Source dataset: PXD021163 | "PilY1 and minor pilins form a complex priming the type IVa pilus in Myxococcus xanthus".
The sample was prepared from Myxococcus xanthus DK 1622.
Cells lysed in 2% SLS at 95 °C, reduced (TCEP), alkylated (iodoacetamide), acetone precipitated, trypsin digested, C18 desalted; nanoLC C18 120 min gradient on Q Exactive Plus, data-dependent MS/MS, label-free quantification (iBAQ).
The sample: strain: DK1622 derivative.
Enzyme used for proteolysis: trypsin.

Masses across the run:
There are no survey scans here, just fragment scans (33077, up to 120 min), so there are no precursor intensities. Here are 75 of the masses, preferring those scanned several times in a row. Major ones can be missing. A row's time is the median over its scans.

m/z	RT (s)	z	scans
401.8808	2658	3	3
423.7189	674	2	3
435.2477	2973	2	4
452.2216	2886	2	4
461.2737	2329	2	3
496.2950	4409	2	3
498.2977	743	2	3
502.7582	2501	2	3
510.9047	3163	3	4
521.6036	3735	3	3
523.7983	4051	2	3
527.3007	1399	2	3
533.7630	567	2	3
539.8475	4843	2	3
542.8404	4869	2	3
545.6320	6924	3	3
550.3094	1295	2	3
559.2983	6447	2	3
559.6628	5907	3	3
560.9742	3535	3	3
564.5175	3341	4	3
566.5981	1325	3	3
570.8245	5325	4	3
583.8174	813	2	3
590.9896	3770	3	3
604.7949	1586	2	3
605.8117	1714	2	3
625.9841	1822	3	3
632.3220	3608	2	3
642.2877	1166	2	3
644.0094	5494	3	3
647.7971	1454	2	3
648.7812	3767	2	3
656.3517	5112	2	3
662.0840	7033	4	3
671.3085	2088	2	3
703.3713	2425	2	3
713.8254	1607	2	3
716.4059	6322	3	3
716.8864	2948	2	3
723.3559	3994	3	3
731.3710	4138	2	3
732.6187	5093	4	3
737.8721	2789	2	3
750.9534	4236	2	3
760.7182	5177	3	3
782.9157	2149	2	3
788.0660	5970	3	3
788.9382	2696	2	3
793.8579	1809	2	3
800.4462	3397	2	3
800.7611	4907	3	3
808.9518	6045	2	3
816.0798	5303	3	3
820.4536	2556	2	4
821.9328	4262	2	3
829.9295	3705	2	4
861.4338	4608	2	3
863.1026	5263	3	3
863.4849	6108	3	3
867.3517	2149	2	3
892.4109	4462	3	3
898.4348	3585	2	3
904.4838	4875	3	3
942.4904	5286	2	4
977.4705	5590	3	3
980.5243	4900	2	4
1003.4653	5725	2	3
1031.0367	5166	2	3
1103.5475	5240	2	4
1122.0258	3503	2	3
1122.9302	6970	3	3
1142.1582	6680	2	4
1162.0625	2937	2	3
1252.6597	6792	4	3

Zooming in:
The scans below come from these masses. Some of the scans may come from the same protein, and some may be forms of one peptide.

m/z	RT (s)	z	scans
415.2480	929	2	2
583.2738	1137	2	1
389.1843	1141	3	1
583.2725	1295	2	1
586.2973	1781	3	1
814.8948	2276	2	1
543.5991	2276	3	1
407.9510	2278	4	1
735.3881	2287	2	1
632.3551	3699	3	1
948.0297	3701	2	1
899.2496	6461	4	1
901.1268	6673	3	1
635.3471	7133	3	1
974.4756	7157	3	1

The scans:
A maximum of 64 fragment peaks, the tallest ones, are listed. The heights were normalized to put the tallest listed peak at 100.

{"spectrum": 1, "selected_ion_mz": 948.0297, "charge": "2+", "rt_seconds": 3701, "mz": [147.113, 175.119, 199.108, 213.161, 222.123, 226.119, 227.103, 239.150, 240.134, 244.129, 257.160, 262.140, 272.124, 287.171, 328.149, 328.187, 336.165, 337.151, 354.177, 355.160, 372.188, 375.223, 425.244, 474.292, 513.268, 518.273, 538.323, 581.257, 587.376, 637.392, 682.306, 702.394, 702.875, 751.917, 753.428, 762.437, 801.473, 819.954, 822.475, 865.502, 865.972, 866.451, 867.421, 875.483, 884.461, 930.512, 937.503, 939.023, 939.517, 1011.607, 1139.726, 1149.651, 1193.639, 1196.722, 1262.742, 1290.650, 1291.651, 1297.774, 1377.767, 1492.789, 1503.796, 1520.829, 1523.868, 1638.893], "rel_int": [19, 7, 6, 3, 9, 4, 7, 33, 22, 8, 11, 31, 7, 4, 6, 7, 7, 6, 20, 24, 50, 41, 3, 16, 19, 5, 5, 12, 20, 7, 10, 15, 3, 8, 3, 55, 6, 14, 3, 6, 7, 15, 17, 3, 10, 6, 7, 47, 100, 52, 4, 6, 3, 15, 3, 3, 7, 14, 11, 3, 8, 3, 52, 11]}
Marked peaks: 147.113: y1, 262.140: y2, 375.223: y3, 474.292: y4, 587.376: y5, 801.473: y7, 1011.607: y9, 1196.722: y11, 1297.774: y12, 1523.868: y14, 762.437: y14^2, 1638.893: y15, 819.954: y15^2, 257.160: b2, 372.188: b3, 1520.829: b14, 244.129: y2-H2O, 753.428: y14-H2O^2, 875.483: y16-NH3^2, 239.150: b2-H2O, 240.134: b2-NH3, 354.177: b3-H2O, 355.160: b3-NH3, 581.257: b5-NH3, 682.306: b6-NH3, 867.421: b8-NH3, 1291.651: b12-NH3, 702.875: b13-NH3^2, 1503.796: b14-NH3, 751.917: b14-H2O^2, 865.972: b16-H2O^2, 939.023: prec-H2O^2, 939.517: prec-NH3^2, 199.108: internal PE-CO, 213.161: internal LV, 227.103: internal PE, 287.171: internal TGK, 328.149: internal PET, 328.187: internal LVD, 513.268: internal PETGK, 538.323: internal PLVDL, 637.392: internal PLVDLV
ID: QKDPETGKPLVDLVLDK
Posterior probability: 99%
Source protein: 6-phosphogluconate dehydrogenase, decarboxylating (gnd, Q1DDR1)

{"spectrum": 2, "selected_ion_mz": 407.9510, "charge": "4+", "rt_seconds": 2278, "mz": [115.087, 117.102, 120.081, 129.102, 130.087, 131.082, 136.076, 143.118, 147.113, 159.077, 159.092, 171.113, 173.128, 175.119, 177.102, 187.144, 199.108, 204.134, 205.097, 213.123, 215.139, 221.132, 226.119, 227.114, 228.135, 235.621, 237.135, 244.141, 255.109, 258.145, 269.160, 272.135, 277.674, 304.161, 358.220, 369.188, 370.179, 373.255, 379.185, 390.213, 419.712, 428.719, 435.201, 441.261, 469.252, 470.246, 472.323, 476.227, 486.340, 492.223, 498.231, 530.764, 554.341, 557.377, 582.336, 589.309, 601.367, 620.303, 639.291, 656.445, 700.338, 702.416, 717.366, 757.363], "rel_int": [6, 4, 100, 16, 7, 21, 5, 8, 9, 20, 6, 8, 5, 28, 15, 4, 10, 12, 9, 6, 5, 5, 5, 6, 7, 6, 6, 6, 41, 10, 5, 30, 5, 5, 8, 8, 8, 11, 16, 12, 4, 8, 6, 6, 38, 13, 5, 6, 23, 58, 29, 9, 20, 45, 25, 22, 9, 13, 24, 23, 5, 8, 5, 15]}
Marked peaks: 147.113: y1, 204.134: y2, 390.213: y3, 620.303: y5, 757.363: y6, 379.185: y6^2, 428.719: y7^2, 530.764: y9^2, 272.135: b2, 369.188: b3, 498.231: b4, 129.102: y1-H2O, 130.087: y1-NH3, 370.179: y6-H2O^2, 419.712: y7-H2O^2, 255.109: b2-NH3, 244.141: a2, 120.081: F immonium, 159.092: W immonium
ID: DRPEAGFVHTEWGK
Posterior probability: 99%
Source protein: 6-phosphogluconate dehydrogenase, decarboxylating (gnd, Q1DDR1)
Probable second peptide in the scan: SAVALVVR, 2+, precursor 407.76. Ions: 159.077: b2, 175.119: y1, 258.145: b3, 373.255: y3, 486.340: y4, 557.377: y5, 656.445: y6

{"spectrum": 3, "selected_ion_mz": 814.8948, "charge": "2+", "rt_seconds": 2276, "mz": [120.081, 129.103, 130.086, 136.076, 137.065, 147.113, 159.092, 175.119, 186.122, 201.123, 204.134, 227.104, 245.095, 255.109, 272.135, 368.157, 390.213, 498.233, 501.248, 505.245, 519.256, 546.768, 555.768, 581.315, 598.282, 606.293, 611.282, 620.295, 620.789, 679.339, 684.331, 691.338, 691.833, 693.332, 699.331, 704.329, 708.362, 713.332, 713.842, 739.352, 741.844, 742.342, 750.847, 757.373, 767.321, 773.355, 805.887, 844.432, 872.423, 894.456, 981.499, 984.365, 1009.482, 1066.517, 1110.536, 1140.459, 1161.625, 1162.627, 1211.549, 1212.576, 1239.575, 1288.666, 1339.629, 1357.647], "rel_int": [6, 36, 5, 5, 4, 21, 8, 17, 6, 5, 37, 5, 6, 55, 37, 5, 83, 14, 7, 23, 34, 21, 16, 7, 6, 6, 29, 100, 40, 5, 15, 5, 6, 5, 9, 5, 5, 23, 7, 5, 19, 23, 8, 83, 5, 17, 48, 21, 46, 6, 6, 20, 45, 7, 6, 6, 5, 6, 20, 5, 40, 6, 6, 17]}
The same neutral mass as scan 2, in a different charge state and at about the same time. Shared peaks include that scan's b2, b4, y1, y2, y3, y5 and y6.
Marked peaks: 147.113: y1, 204.134: y2, 390.213: y3, 519.256: y4, 620.295: y5, 757.373: y6, 1357.647: y12, 679.339: y12^2, 272.135: b2, 498.233: b4, 773.355: b7, 872.423: b8, 1009.482: b9, 505.245: b9^2, 1110.536: b10, 555.768: b10^2, 1239.575: b11, 713.332: b12^2, 741.844: b13^2, 129.103: y1-H2O, 130.086: y1-NH3, 186.122: y2-H2O, 501.248: y4-H2O, 739.352: y6-H2O, 1339.629: y12-H2O, 255.109: b2-NH3, 546.768: b10-H2O^2, 611.282: b11-H2O^2, 704.329: b12-H2O^2, 844.432: a8, 805.887: prec-H2O^2, 227.104: internal PE, 368.157: internal HTE, 120.081: F immonium, 159.092: W immonium, 742.342: b13^2 M+1
ID: DRPEAGFVHTEWGK
Posterior probability: 99%
Source protein: 6-phosphogluconate dehydrogenase, decarboxylating (gnd, Q1DDR1)

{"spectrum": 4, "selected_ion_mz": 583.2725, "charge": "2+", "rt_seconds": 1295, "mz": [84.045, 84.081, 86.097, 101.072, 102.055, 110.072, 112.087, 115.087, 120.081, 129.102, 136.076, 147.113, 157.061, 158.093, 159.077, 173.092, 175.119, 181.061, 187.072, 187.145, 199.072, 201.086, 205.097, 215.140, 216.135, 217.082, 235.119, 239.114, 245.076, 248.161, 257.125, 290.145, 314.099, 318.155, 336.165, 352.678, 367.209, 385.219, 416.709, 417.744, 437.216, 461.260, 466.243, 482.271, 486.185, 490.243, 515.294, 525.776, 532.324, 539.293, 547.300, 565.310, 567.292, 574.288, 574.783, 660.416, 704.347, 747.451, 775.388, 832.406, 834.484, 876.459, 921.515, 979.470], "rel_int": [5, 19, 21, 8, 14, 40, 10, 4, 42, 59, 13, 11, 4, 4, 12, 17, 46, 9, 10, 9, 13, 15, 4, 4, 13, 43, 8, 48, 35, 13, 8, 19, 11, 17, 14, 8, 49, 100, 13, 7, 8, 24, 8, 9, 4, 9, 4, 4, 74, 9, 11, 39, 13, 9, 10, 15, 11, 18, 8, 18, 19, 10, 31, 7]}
Marked peaks: 175.119: y1, 466.243: y3, 567.292: y4, 704.347: y5, 352.678: y5^2, 775.388: y6, 832.406: y7, 416.709: y7^2, 979.470: y8, 490.243: y8^2, 187.072: b2, 158.093: y1-NH3, 159.077: a2, 84.045: Q-NH3 immonium, 101.072: Q immonium, 110.072: H immonium, 112.087: R-NH3 immonium, 120.081: F immonium, 136.076: Y immonium
ID: DAFGAHTYQR
Posterior probability: 99%
Source protein: 6-phosphogluconate dehydrogenase, decarboxylating (gnd, Q1DDR1)

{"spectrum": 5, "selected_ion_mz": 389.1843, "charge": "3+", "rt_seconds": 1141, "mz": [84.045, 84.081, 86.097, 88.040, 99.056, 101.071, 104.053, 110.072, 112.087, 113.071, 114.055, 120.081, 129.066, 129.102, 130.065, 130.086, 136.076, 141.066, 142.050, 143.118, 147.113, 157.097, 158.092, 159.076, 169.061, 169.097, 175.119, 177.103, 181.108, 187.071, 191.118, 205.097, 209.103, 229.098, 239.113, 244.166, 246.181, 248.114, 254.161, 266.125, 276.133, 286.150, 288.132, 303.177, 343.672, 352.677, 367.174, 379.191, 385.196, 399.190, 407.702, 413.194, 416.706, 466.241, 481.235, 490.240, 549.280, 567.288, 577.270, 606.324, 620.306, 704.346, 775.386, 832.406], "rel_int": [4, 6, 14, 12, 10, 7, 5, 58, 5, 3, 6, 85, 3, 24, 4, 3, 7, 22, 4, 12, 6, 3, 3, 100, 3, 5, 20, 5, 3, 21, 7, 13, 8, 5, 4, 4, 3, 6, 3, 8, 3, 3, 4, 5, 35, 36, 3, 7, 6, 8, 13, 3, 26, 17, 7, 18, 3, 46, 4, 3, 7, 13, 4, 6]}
The same neutral mass as scan 4, at another charge, but 3 min earlier. Shared peaks include that scan's y3, y4, y5, y5^2, y6, y7, y7^2 and y8^2.
Marked peaks: 175.119: y1, 303.177: y2, 466.241: y3, 567.288: y4, 704.346: y5, 352.677: y5^2, 775.386: y6, 832.406: y7, 416.706: y7^2, 490.240: y8^2, 187.071: b2, 158.092: y1-NH3, 286.150: y2-NH3, 549.280: y4-H2O, 343.672: y5-H2O^2, 379.191: y6-H2O^2, 407.702: y7-H2O^2, 481.235: y8-H2O^2, 169.061: b2-H2O, 88.040: a1, 159.076: a2, 129.066: internal GA, 177.103: internal FG-CO, 181.108: internal AH-CO, 205.097: internal FG, 209.103: internal AH, 239.113: internal HT, 266.125: internal GAH, 276.133: internal AFG, 367.174: internal GAHT, 413.194: internal FGAH, 84.045: Q-NH3 immonium, 101.071: Q immonium, 110.072: H immonium, 112.087: R-NH3 immonium, 120.081: F immonium, 136.076: Y immonium
ID: DAFGAHTYQR
Posterior probability: 99%
Source protein: 6-phosphogluconate dehydrogenase, decarboxylating (gnd, Q1DDR1)

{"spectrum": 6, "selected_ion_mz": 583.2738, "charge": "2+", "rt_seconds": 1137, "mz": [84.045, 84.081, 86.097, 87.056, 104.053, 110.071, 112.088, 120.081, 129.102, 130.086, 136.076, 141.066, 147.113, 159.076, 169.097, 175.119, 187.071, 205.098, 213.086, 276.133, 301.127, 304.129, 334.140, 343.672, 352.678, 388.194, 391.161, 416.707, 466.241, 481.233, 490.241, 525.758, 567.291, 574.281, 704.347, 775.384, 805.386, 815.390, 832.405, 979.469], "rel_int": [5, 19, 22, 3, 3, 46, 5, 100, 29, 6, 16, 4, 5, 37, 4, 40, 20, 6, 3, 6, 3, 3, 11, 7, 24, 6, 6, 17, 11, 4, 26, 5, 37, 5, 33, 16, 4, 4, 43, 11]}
The same neutral mass as scan 5, in a different charge state and at about the same time. Shared peaks include scan 5's y3, y4, y5, y5^2, y6, y7, y7^2 and y8^2.
Marked peaks: 175.119: y1, 466.241: y3, 567.291: y4, 704.347: y5, 352.678: y5^2, 775.384: y6, 388.194: y6^2, 832.405: y7, 416.707: y7^2, 979.469: y8, 490.241: y8^2, 525.758: y9^2, 187.071: b2, 334.140: b3, 391.161: b4, 343.672: y5-H2O^2, 481.233: y8-H2O^2, 159.076: a2, 205.098: internal FG, 276.133: internal AFG, 84.045: Q-NH3 immonium, 110.071: H immonium, 112.088: R-NH3 immonium, 120.081: F immonium, 136.076: Y immonium
ID: DAFGAHTYQR
Posterior probability: 99%
Source protein: 6-phosphogluconate dehydrogenase, decarboxylating (gnd, Q1DDR1)

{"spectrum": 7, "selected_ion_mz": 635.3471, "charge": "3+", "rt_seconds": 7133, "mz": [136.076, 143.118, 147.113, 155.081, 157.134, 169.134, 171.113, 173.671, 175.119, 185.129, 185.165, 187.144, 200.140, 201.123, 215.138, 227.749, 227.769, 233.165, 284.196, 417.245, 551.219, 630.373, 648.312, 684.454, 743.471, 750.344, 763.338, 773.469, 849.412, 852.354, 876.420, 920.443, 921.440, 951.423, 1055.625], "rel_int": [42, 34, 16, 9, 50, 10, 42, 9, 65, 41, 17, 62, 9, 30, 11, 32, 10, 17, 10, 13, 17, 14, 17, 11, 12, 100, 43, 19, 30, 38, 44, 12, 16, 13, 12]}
Marked peaks: 175.119: y1, 417.245: y3, 750.344: y6, 849.412: y7, 920.443: y8, 684.454: b6, 1055.625: b11
ID: KVLLMVTAGAAVDSMLER
Posterior probability: 90%
Source protein: 6-phosphogluconate dehydrogenase, decarboxylating (gnd, Q1DDR1)

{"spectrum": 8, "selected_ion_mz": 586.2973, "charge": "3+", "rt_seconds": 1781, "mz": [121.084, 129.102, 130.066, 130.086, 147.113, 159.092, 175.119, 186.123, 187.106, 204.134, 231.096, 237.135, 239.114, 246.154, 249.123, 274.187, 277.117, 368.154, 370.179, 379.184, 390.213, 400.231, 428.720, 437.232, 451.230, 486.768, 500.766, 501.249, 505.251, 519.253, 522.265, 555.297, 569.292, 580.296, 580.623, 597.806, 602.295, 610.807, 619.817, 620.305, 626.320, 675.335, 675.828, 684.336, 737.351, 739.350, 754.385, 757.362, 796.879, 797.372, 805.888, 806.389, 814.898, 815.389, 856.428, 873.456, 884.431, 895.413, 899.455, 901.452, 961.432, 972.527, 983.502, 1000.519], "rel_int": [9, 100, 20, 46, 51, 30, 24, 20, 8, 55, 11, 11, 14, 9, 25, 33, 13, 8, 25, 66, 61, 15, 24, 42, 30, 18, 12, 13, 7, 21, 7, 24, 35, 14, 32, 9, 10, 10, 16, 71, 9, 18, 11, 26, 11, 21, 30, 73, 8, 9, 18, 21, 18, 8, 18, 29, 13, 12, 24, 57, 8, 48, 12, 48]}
Against scan 3, the neutral mass is about 128.10 Da heavier. Recurring here: that scan's y1, y2, y3, y4, y5 and y6. Shifted by that mass, divided by the ion's charge: that scan's b2 to 400.231 (b3 here), b4 to 626.320 (b5 here), b7 to 901.452 (b8 here), b8 to 1000.519 (b9 here), b9^2 to 569.292 (b10^2 here).
Marked peaks: 147.113: y1, 204.134: y2, 390.213: y3, 519.253: y4, 620.305: y5, 757.362: y6, 379.184: y6^2, 856.428: y7, 428.720: y7^2, 814.898: y14^2, 400.231: b3, 626.320: b5, 754.385: b7, 901.452: b8, 451.230: b8^2, 1000.519: b9, 500.766: b9^2, 569.292: b10^2, 619.817: b11^2, 684.336: b12^2, 805.888: b14^2, 129.102: y1-H2O, 130.086: y1-NH3, 186.123: y2-H2O, 187.106: y2-NH3, 501.249: y4-H2O, 602.295: y5-H2O, 739.350: y6-H2O, 370.179: y6-H2O^2, 806.389: y14-NH3^2, 737.351: b7-NH3, 884.431: b8-NH3, 983.502: b9-NH3, 610.807: b11-H2O^2, 675.335: b12-H2O^2, 675.828: b12-NH3^2, 796.879: b14-H2O^2, 797.372: b14-NH3^2, 873.456: a8, 972.527: a9, 580.296: prec-H2O^3, 580.623: prec-NH3^3, 231.096: internal TE, 237.135: internal VH, 239.114: internal HT, 368.154: internal HTE, 159.092: W immonium
ID: KDRPEAGFVHTEWGK
Posterior probability: 99%
Source protein: 6-phosphogluconate dehydrogenase, decarboxylating (gnd, Q1DDR1)

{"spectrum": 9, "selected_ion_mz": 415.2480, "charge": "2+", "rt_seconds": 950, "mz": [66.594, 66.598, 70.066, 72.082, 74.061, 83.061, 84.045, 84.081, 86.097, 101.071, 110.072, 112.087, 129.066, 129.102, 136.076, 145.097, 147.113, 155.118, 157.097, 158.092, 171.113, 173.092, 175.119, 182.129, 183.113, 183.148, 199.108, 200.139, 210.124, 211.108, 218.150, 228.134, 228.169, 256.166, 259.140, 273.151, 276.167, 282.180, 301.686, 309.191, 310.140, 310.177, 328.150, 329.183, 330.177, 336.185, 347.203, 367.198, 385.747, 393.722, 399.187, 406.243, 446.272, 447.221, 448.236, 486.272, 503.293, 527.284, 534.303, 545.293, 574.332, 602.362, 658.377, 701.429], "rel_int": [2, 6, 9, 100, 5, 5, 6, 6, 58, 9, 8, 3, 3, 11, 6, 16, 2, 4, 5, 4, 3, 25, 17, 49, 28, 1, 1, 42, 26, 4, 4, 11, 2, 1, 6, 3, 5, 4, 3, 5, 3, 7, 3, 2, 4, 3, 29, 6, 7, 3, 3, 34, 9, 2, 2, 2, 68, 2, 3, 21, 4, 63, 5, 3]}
Marked peaks: 175.119: y1, 276.167: y2, 347.203: y3, 446.272: y4, 503.293: y5, 602.362: y6, 301.686: y6^2, 701.429: y7, 228.134: b2, 158.092: y1-NH3, 259.140: y2-NH3, 330.177: y3-NH3, 486.272: y5-NH3, 210.124: b2-H2O, 211.108: b2-NH3, 309.191: b3-H2O, 310.177: b3-NH3, 367.198: b4-NH3, 101.071: a1, 200.139: a2, 406.243: prec-H2O^2, 129.102: internal VG-CO, 145.097: internal AT-CO, 157.097: internal VG, 171.113: internal VA, 173.092: internal AT, 256.166: internal VVG, 329.183: internal GVAT, 72.082: V immonium, 74.061: T immonium, 84.045: Q-NH3 immonium, 112.087: R-NH3 immonium
ID: QVVGVATR
Posterior probability: 99%
Source protein: 6-phosphogluconate dehydrogenase, decarboxylating (gnd, Q1DDR1)

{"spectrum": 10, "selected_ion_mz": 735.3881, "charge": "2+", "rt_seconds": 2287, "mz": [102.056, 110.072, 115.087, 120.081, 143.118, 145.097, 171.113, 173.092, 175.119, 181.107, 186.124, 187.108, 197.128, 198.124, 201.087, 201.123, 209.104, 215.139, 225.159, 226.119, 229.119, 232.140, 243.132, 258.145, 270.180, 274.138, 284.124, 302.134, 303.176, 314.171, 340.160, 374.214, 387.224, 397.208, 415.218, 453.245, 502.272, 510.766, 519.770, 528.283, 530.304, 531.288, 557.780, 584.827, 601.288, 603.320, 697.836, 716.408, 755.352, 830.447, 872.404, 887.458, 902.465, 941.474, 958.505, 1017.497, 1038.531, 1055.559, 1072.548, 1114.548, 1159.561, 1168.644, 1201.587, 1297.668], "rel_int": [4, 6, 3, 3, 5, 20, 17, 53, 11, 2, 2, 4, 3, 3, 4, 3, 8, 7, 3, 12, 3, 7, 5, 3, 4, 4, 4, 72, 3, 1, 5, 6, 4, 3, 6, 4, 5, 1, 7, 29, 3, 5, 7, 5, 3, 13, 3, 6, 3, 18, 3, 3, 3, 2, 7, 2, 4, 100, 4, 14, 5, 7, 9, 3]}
Marked peaks: 175.119: y1, 303.176: y2, 374.214: y3, 502.272: y4, 603.320: y5, 716.408: y6, 830.447: y7, 958.505: y8, 1055.559: y9, 528.283: y9^2, 1168.644: y10, 584.827: y10^2, 173.092: b2, 302.134: b3, 415.218: b4, 941.474: y8-NH3, 1038.531: y9-NH3, 519.770: y9-NH3^2, 284.124: b3-H2O, 397.208: b4-H2O, 145.097: a2, 274.138: a3, 387.224: a4, 197.128: internal LT-H2O, 198.124: internal PQ-CO, 201.087: internal AE, 215.139: internal LT, 226.119: internal PQ, 243.132: internal EL, 314.171: internal AEL, 340.160: internal PQN, 453.245: internal LPQN, 102.056: E immonium
ID: TAELPQNLTQAQR
Posterior probability: 99%
Source protein: 6-phosphogluconate dehydrogenase, decarboxylating (gnd, Q1DDR1)

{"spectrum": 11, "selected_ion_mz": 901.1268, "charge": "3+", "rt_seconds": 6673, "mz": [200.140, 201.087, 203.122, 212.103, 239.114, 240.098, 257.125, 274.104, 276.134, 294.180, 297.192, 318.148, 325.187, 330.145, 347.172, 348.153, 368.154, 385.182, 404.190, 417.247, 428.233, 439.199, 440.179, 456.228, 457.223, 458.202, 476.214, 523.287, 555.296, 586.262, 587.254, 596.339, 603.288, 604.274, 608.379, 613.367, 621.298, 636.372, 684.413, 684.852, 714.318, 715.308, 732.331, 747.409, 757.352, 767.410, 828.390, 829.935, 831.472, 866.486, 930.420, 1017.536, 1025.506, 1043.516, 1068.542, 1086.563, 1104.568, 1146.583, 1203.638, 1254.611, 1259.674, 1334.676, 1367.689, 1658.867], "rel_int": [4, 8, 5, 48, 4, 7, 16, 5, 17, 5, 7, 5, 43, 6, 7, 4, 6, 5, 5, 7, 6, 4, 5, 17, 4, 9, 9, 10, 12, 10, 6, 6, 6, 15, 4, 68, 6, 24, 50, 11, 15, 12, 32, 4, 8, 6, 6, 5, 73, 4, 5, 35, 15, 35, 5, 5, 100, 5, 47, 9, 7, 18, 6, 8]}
Marked peaks: 417.247: y3, 613.367: y5, 831.472: y7, 1017.536: y9, 1104.568: y10, 1203.638: y11, 1334.676: y12, 1658.867: y15, 829.935: y15^2, 201.087: b2, 348.153: b3, 476.214: b4, 604.274: b5, 732.331: b6, 1043.516: b9, 1254.611: b11, 1367.689: b12, 596.339: y5-NH3, 1086.563: y10-H2O, 330.145: b3-H2O, 458.202: b4-H2O, 586.262: b5-H2O, 714.318: b6-H2O, 715.308: b6-NH3, 1025.506: b9-H2O, 212.103: internal PN, 257.125: internal QQ, 274.104: internal SDA, 276.134: internal FQ, 318.148: internal MVS, 325.187: internal LPN, 347.172: internal AFQ, 385.182: internal QQQ, 404.190: internal FQQ, 456.228: internal PNLM, 523.287: internal PTLPN, 555.296: internal PNLMV, 636.372: internal PTLPNL
ID: EAFQQQPTLPNLMVSDAFAPVLER
Posterior probability: 99%
Source protein: 6-phosphogluconate dehydrogenase, decarboxylating (gnd, Q1DDR1)

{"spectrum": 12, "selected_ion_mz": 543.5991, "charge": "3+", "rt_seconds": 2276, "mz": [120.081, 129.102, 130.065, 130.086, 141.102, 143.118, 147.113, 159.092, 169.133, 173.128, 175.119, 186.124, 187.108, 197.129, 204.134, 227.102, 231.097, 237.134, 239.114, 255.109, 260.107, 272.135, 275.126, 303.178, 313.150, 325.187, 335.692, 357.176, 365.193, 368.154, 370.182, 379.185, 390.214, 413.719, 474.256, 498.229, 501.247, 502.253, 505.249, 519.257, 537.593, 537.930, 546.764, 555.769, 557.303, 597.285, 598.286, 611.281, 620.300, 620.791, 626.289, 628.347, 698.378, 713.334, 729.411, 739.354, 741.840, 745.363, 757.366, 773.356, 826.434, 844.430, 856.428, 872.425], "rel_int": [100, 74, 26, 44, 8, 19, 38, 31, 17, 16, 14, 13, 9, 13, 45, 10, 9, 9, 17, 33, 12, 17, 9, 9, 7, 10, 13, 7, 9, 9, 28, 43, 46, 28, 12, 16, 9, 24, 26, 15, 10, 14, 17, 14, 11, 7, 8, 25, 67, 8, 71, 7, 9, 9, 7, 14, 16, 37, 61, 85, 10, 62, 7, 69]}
Same neutral mass as scan 3, in a different charge state and at about the same time. Shared peaks include scan 3's b12^2, b13^2, y1, y2, y3, y4, y5 and y6.
Marked peaks: 147.113: y1, 204.134: y2, 390.214: y3, 519.257: y4, 620.300: y5, 757.366: y6, 379.185: y6^2, 856.428: y7, 502.253: y8^2, 272.135: b2, 498.229: b4, 626.289: b6, 773.356: b7, 872.425: b8, 505.249: b9^2, 555.769: b10^2, 713.334: b12^2, 741.840: b13^2, 129.102: y1-H2O, 130.086: y1-NH3, 186.124: y2-H2O, 187.108: y2-NH3, 501.247: y4-H2O, 739.354: y6-H2O, 370.182: y6-H2O^2, 255.109: b2-NH3, 546.764: b10-H2O^2, 611.281: b11-H2O^2, 745.363: a7, 844.430: a8, 537.593: prec-H2O^3, 227.102: internal PE, 231.097: internal TE, 237.134: internal VH, 239.114: internal HT, 368.154: internal HTE, 120.081: F immonium, 159.092: W immonium, 537.930: prec-H2O^3 M+1
ID: DRPEAGFVHTEWGK
Posterior probability: 99%
Source protein: 6-phosphogluconate dehydrogenase, decarboxylating (gnd, Q1DDR1)

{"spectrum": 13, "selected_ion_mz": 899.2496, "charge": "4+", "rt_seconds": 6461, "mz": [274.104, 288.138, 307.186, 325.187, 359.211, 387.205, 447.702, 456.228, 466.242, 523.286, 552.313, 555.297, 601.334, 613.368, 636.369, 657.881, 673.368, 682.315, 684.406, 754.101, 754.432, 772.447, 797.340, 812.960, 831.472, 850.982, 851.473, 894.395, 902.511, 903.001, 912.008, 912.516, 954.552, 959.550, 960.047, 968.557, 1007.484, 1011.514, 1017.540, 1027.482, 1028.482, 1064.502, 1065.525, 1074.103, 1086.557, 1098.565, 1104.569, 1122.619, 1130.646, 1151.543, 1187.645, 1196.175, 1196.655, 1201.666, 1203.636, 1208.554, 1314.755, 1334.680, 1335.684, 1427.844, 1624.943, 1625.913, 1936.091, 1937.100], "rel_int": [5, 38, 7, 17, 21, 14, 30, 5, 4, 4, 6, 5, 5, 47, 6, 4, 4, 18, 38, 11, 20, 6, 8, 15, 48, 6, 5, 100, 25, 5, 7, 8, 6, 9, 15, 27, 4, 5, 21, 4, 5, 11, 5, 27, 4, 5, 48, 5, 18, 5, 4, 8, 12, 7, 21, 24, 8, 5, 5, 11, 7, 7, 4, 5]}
Against scan 11, the neutral mass is about 892.61 Da heavier. Shared peaks include scan 11's y5, y7, y9, y10, y11 and y12. Shifted by that mass: that scan's b9 to 1936.091 (b17 here).
Marked peaks: 613.368: y5, 307.186: y5^2, 684.406: y6, 831.472: y7, 902.511: y8, 1017.540: y9, 1104.569: y10, 1203.636: y11, 1334.680: y12, 812.960: b14^2, 912.008: b16^2, 1936.091: b17, 968.557: b17^2, 1074.103: b19^2, 1130.646: b20^2, 754.101: b20^3, 1196.175: b21^2, 1086.557: y10-H2O, 903.001: b16-H2O^2, 959.550: b17-H2O^2, 960.047: b17-NH3^2, 1187.645: b21-NH3^2, 274.104: internal SDA, 325.187: internal LPN, 387.205: internal AFAP, 456.228: internal PNLM, 523.286: internal PTLPN, 555.297: internal PNLMV, 636.369: internal PTLPNL, 754.432: b20^3 M+1, 912.516: b16^2 M+1, 1335.684: y12 M+1, 1937.100: b17 M+1
ID: AKLLTPLREAFQQQPTLPNLMVSDAFAPVLER
Posterior probability: 90%
Source protein: 6-phosphogluconate dehydrogenase, decarboxylating (gnd, Q1DDR1)

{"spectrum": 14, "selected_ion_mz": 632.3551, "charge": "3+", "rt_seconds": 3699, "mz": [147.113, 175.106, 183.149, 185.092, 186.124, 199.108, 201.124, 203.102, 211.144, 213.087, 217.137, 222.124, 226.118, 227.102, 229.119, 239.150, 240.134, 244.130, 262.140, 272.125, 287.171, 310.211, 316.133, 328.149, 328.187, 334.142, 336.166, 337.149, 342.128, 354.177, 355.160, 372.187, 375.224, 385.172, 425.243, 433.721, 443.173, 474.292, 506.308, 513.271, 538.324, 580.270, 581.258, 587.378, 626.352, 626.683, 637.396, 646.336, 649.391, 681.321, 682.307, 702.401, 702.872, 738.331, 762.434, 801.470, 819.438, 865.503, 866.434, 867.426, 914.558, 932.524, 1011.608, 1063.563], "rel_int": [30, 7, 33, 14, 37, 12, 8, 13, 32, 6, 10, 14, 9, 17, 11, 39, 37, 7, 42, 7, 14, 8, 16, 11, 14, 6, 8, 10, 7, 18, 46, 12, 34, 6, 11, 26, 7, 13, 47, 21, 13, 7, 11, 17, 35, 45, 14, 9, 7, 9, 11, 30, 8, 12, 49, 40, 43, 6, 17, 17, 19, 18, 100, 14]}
The same neutral mass as scan 1, at another charge and at about the same time. The peaks in common include that scan's y1, y2, y3, y4, y5, y7, y9 and y14^2.
Marked peaks: 147.113: y1, 262.140: y2, 375.224: y3, 474.292: y4, 587.378: y5, 702.401: y6, 801.470: y7, 914.558: y8, 1011.608: y9, 506.308: y9^2, 649.391: y12^2, 762.434: y14^2, 372.187: b3, 244.130: y2-H2O, 239.150: b2-H2O, 240.134: b2-NH3, 354.177: b3-H2O, 355.160: b3-NH3, 226.118: b4-H2O^2, 580.270: b5-H2O, 581.258: b5-NH3, 681.321: b6-H2O, 682.307: b6-NH3, 866.434: b8-H2O, 867.426: b8-NH3, 433.721: b8-H2O^2, 646.336: b12-NH3^2, 702.872: b13-NH3^2, 626.352: prec-H2O^3, 626.683: prec-NH3^3, 183.149: internal PL-CO, 185.092: internal DP-CO, 186.124: internal GK, 199.108: internal PE-CO, 201.124: internal DL-CO, 211.144: internal PL, 213.087: internal DP, 227.102: internal PE, 229.119: internal DL, 287.171: internal TGK, 310.211: internal PLV, 328.149: internal PET, 328.187: internal LVD, 342.128: internal DPE, 385.172: internal PETG, 513.271: internal PETGK, 538.324: internal PLVDL, 637.396: internal PLVDLV
ID: QKDPETGKPLVDLVLDK
Posterior probability: 99%
Source protein: 6-phosphogluconate dehydrogenase, decarboxylating (gnd, Q1DDR1)
Probable second peptide in the scan: TTMIGSVC[Carbamidomethyl]GLVK, 2+, precursor 633.33. Ions: 203.102: b2, 334.142: b3, 819.438: y8, 932.524: y9, 1063.563: y10

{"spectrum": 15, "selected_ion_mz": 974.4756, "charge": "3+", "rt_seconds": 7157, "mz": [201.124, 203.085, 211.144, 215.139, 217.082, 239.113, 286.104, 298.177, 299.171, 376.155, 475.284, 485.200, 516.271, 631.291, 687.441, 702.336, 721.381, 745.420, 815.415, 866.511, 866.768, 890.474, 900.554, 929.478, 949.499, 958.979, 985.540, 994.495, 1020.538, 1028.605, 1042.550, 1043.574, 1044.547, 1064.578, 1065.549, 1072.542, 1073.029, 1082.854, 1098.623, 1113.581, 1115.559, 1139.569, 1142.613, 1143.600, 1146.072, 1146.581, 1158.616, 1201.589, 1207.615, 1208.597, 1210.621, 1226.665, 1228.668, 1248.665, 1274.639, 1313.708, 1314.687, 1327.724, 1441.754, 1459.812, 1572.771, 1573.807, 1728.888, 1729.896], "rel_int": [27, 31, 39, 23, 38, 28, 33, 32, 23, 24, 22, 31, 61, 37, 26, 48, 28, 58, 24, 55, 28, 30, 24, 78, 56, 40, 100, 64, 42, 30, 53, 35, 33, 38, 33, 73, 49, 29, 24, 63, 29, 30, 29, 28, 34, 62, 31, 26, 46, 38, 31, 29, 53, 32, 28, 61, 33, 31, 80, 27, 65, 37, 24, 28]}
Marked peaks: 516.271: y4, 631.291: y5, 702.336: y6, 815.415: y7, 1042.550: y9, 1113.581: y10, 1226.665: y11, 1313.708: y12, 1441.754: y14, 721.381: y14^2, 1728.888: y17, 958.979: y19^2, 994.495: y20^2, 1072.542: y22^2, 1146.072: y23^2, 217.082: b2, 1201.589: y24-NH3^2, 286.104: b3-H2O, 485.200: b6-H2O, 299.171: internal ALN, 1146.581: y23^2 M+1, 1729.896: y17 M+1
ID: SESAGAQFGVAGMGVMGASLALNIADHGFR
Posterior probability: 99%
Source protein: 6-phosphogluconate dehydrogenase, decarboxylating (gnd, Q1DDR1)

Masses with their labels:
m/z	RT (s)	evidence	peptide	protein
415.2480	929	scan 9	QVVGVATR	gnd
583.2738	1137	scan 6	DAFGAHTYQR	gnd
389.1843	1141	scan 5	DAFGAHTYQR	gnd
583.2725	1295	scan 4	DAFGAHTYQR	gnd
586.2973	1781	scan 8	KDRPEAGFVHTEWGK	gnd
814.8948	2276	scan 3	DRPEAGFVHTEWGK	gnd
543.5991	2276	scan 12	DRPEAGFVHTEWGK	gnd
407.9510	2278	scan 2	DRPEAGFVHTEWGK	gnd
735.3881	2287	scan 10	TAELPQNLTQAQR	gnd
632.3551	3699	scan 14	QKDPETGKPLVDLVLDK	gnd
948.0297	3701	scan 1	QKDPETGKPLVDLVLDK	gnd
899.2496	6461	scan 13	AKLLTPLREAFQQQPTLPNLMVSDAFAPVLER	gnd
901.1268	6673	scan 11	EAFQQQPTLPNLMVSDAFAPVLER	gnd
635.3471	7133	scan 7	KVLLMVTAGAAVDSMLER	gnd
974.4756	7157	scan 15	SESAGAQFGVAGMGVMGASLALNIADHGFR	gnd

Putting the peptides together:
- Scans 1, 2, 3, 4, 5, 6, 7, 8, 9, 10, 11, 12, 13, 14 and 15: 10 peptides of 6-phosphogluconate dehydrogenase, decarboxylating (gnd, Q1DDR1). These scans cover residues 2-31, 72-89, 243-259, 372-403, 410-417 and 437-474 of its 474 residues.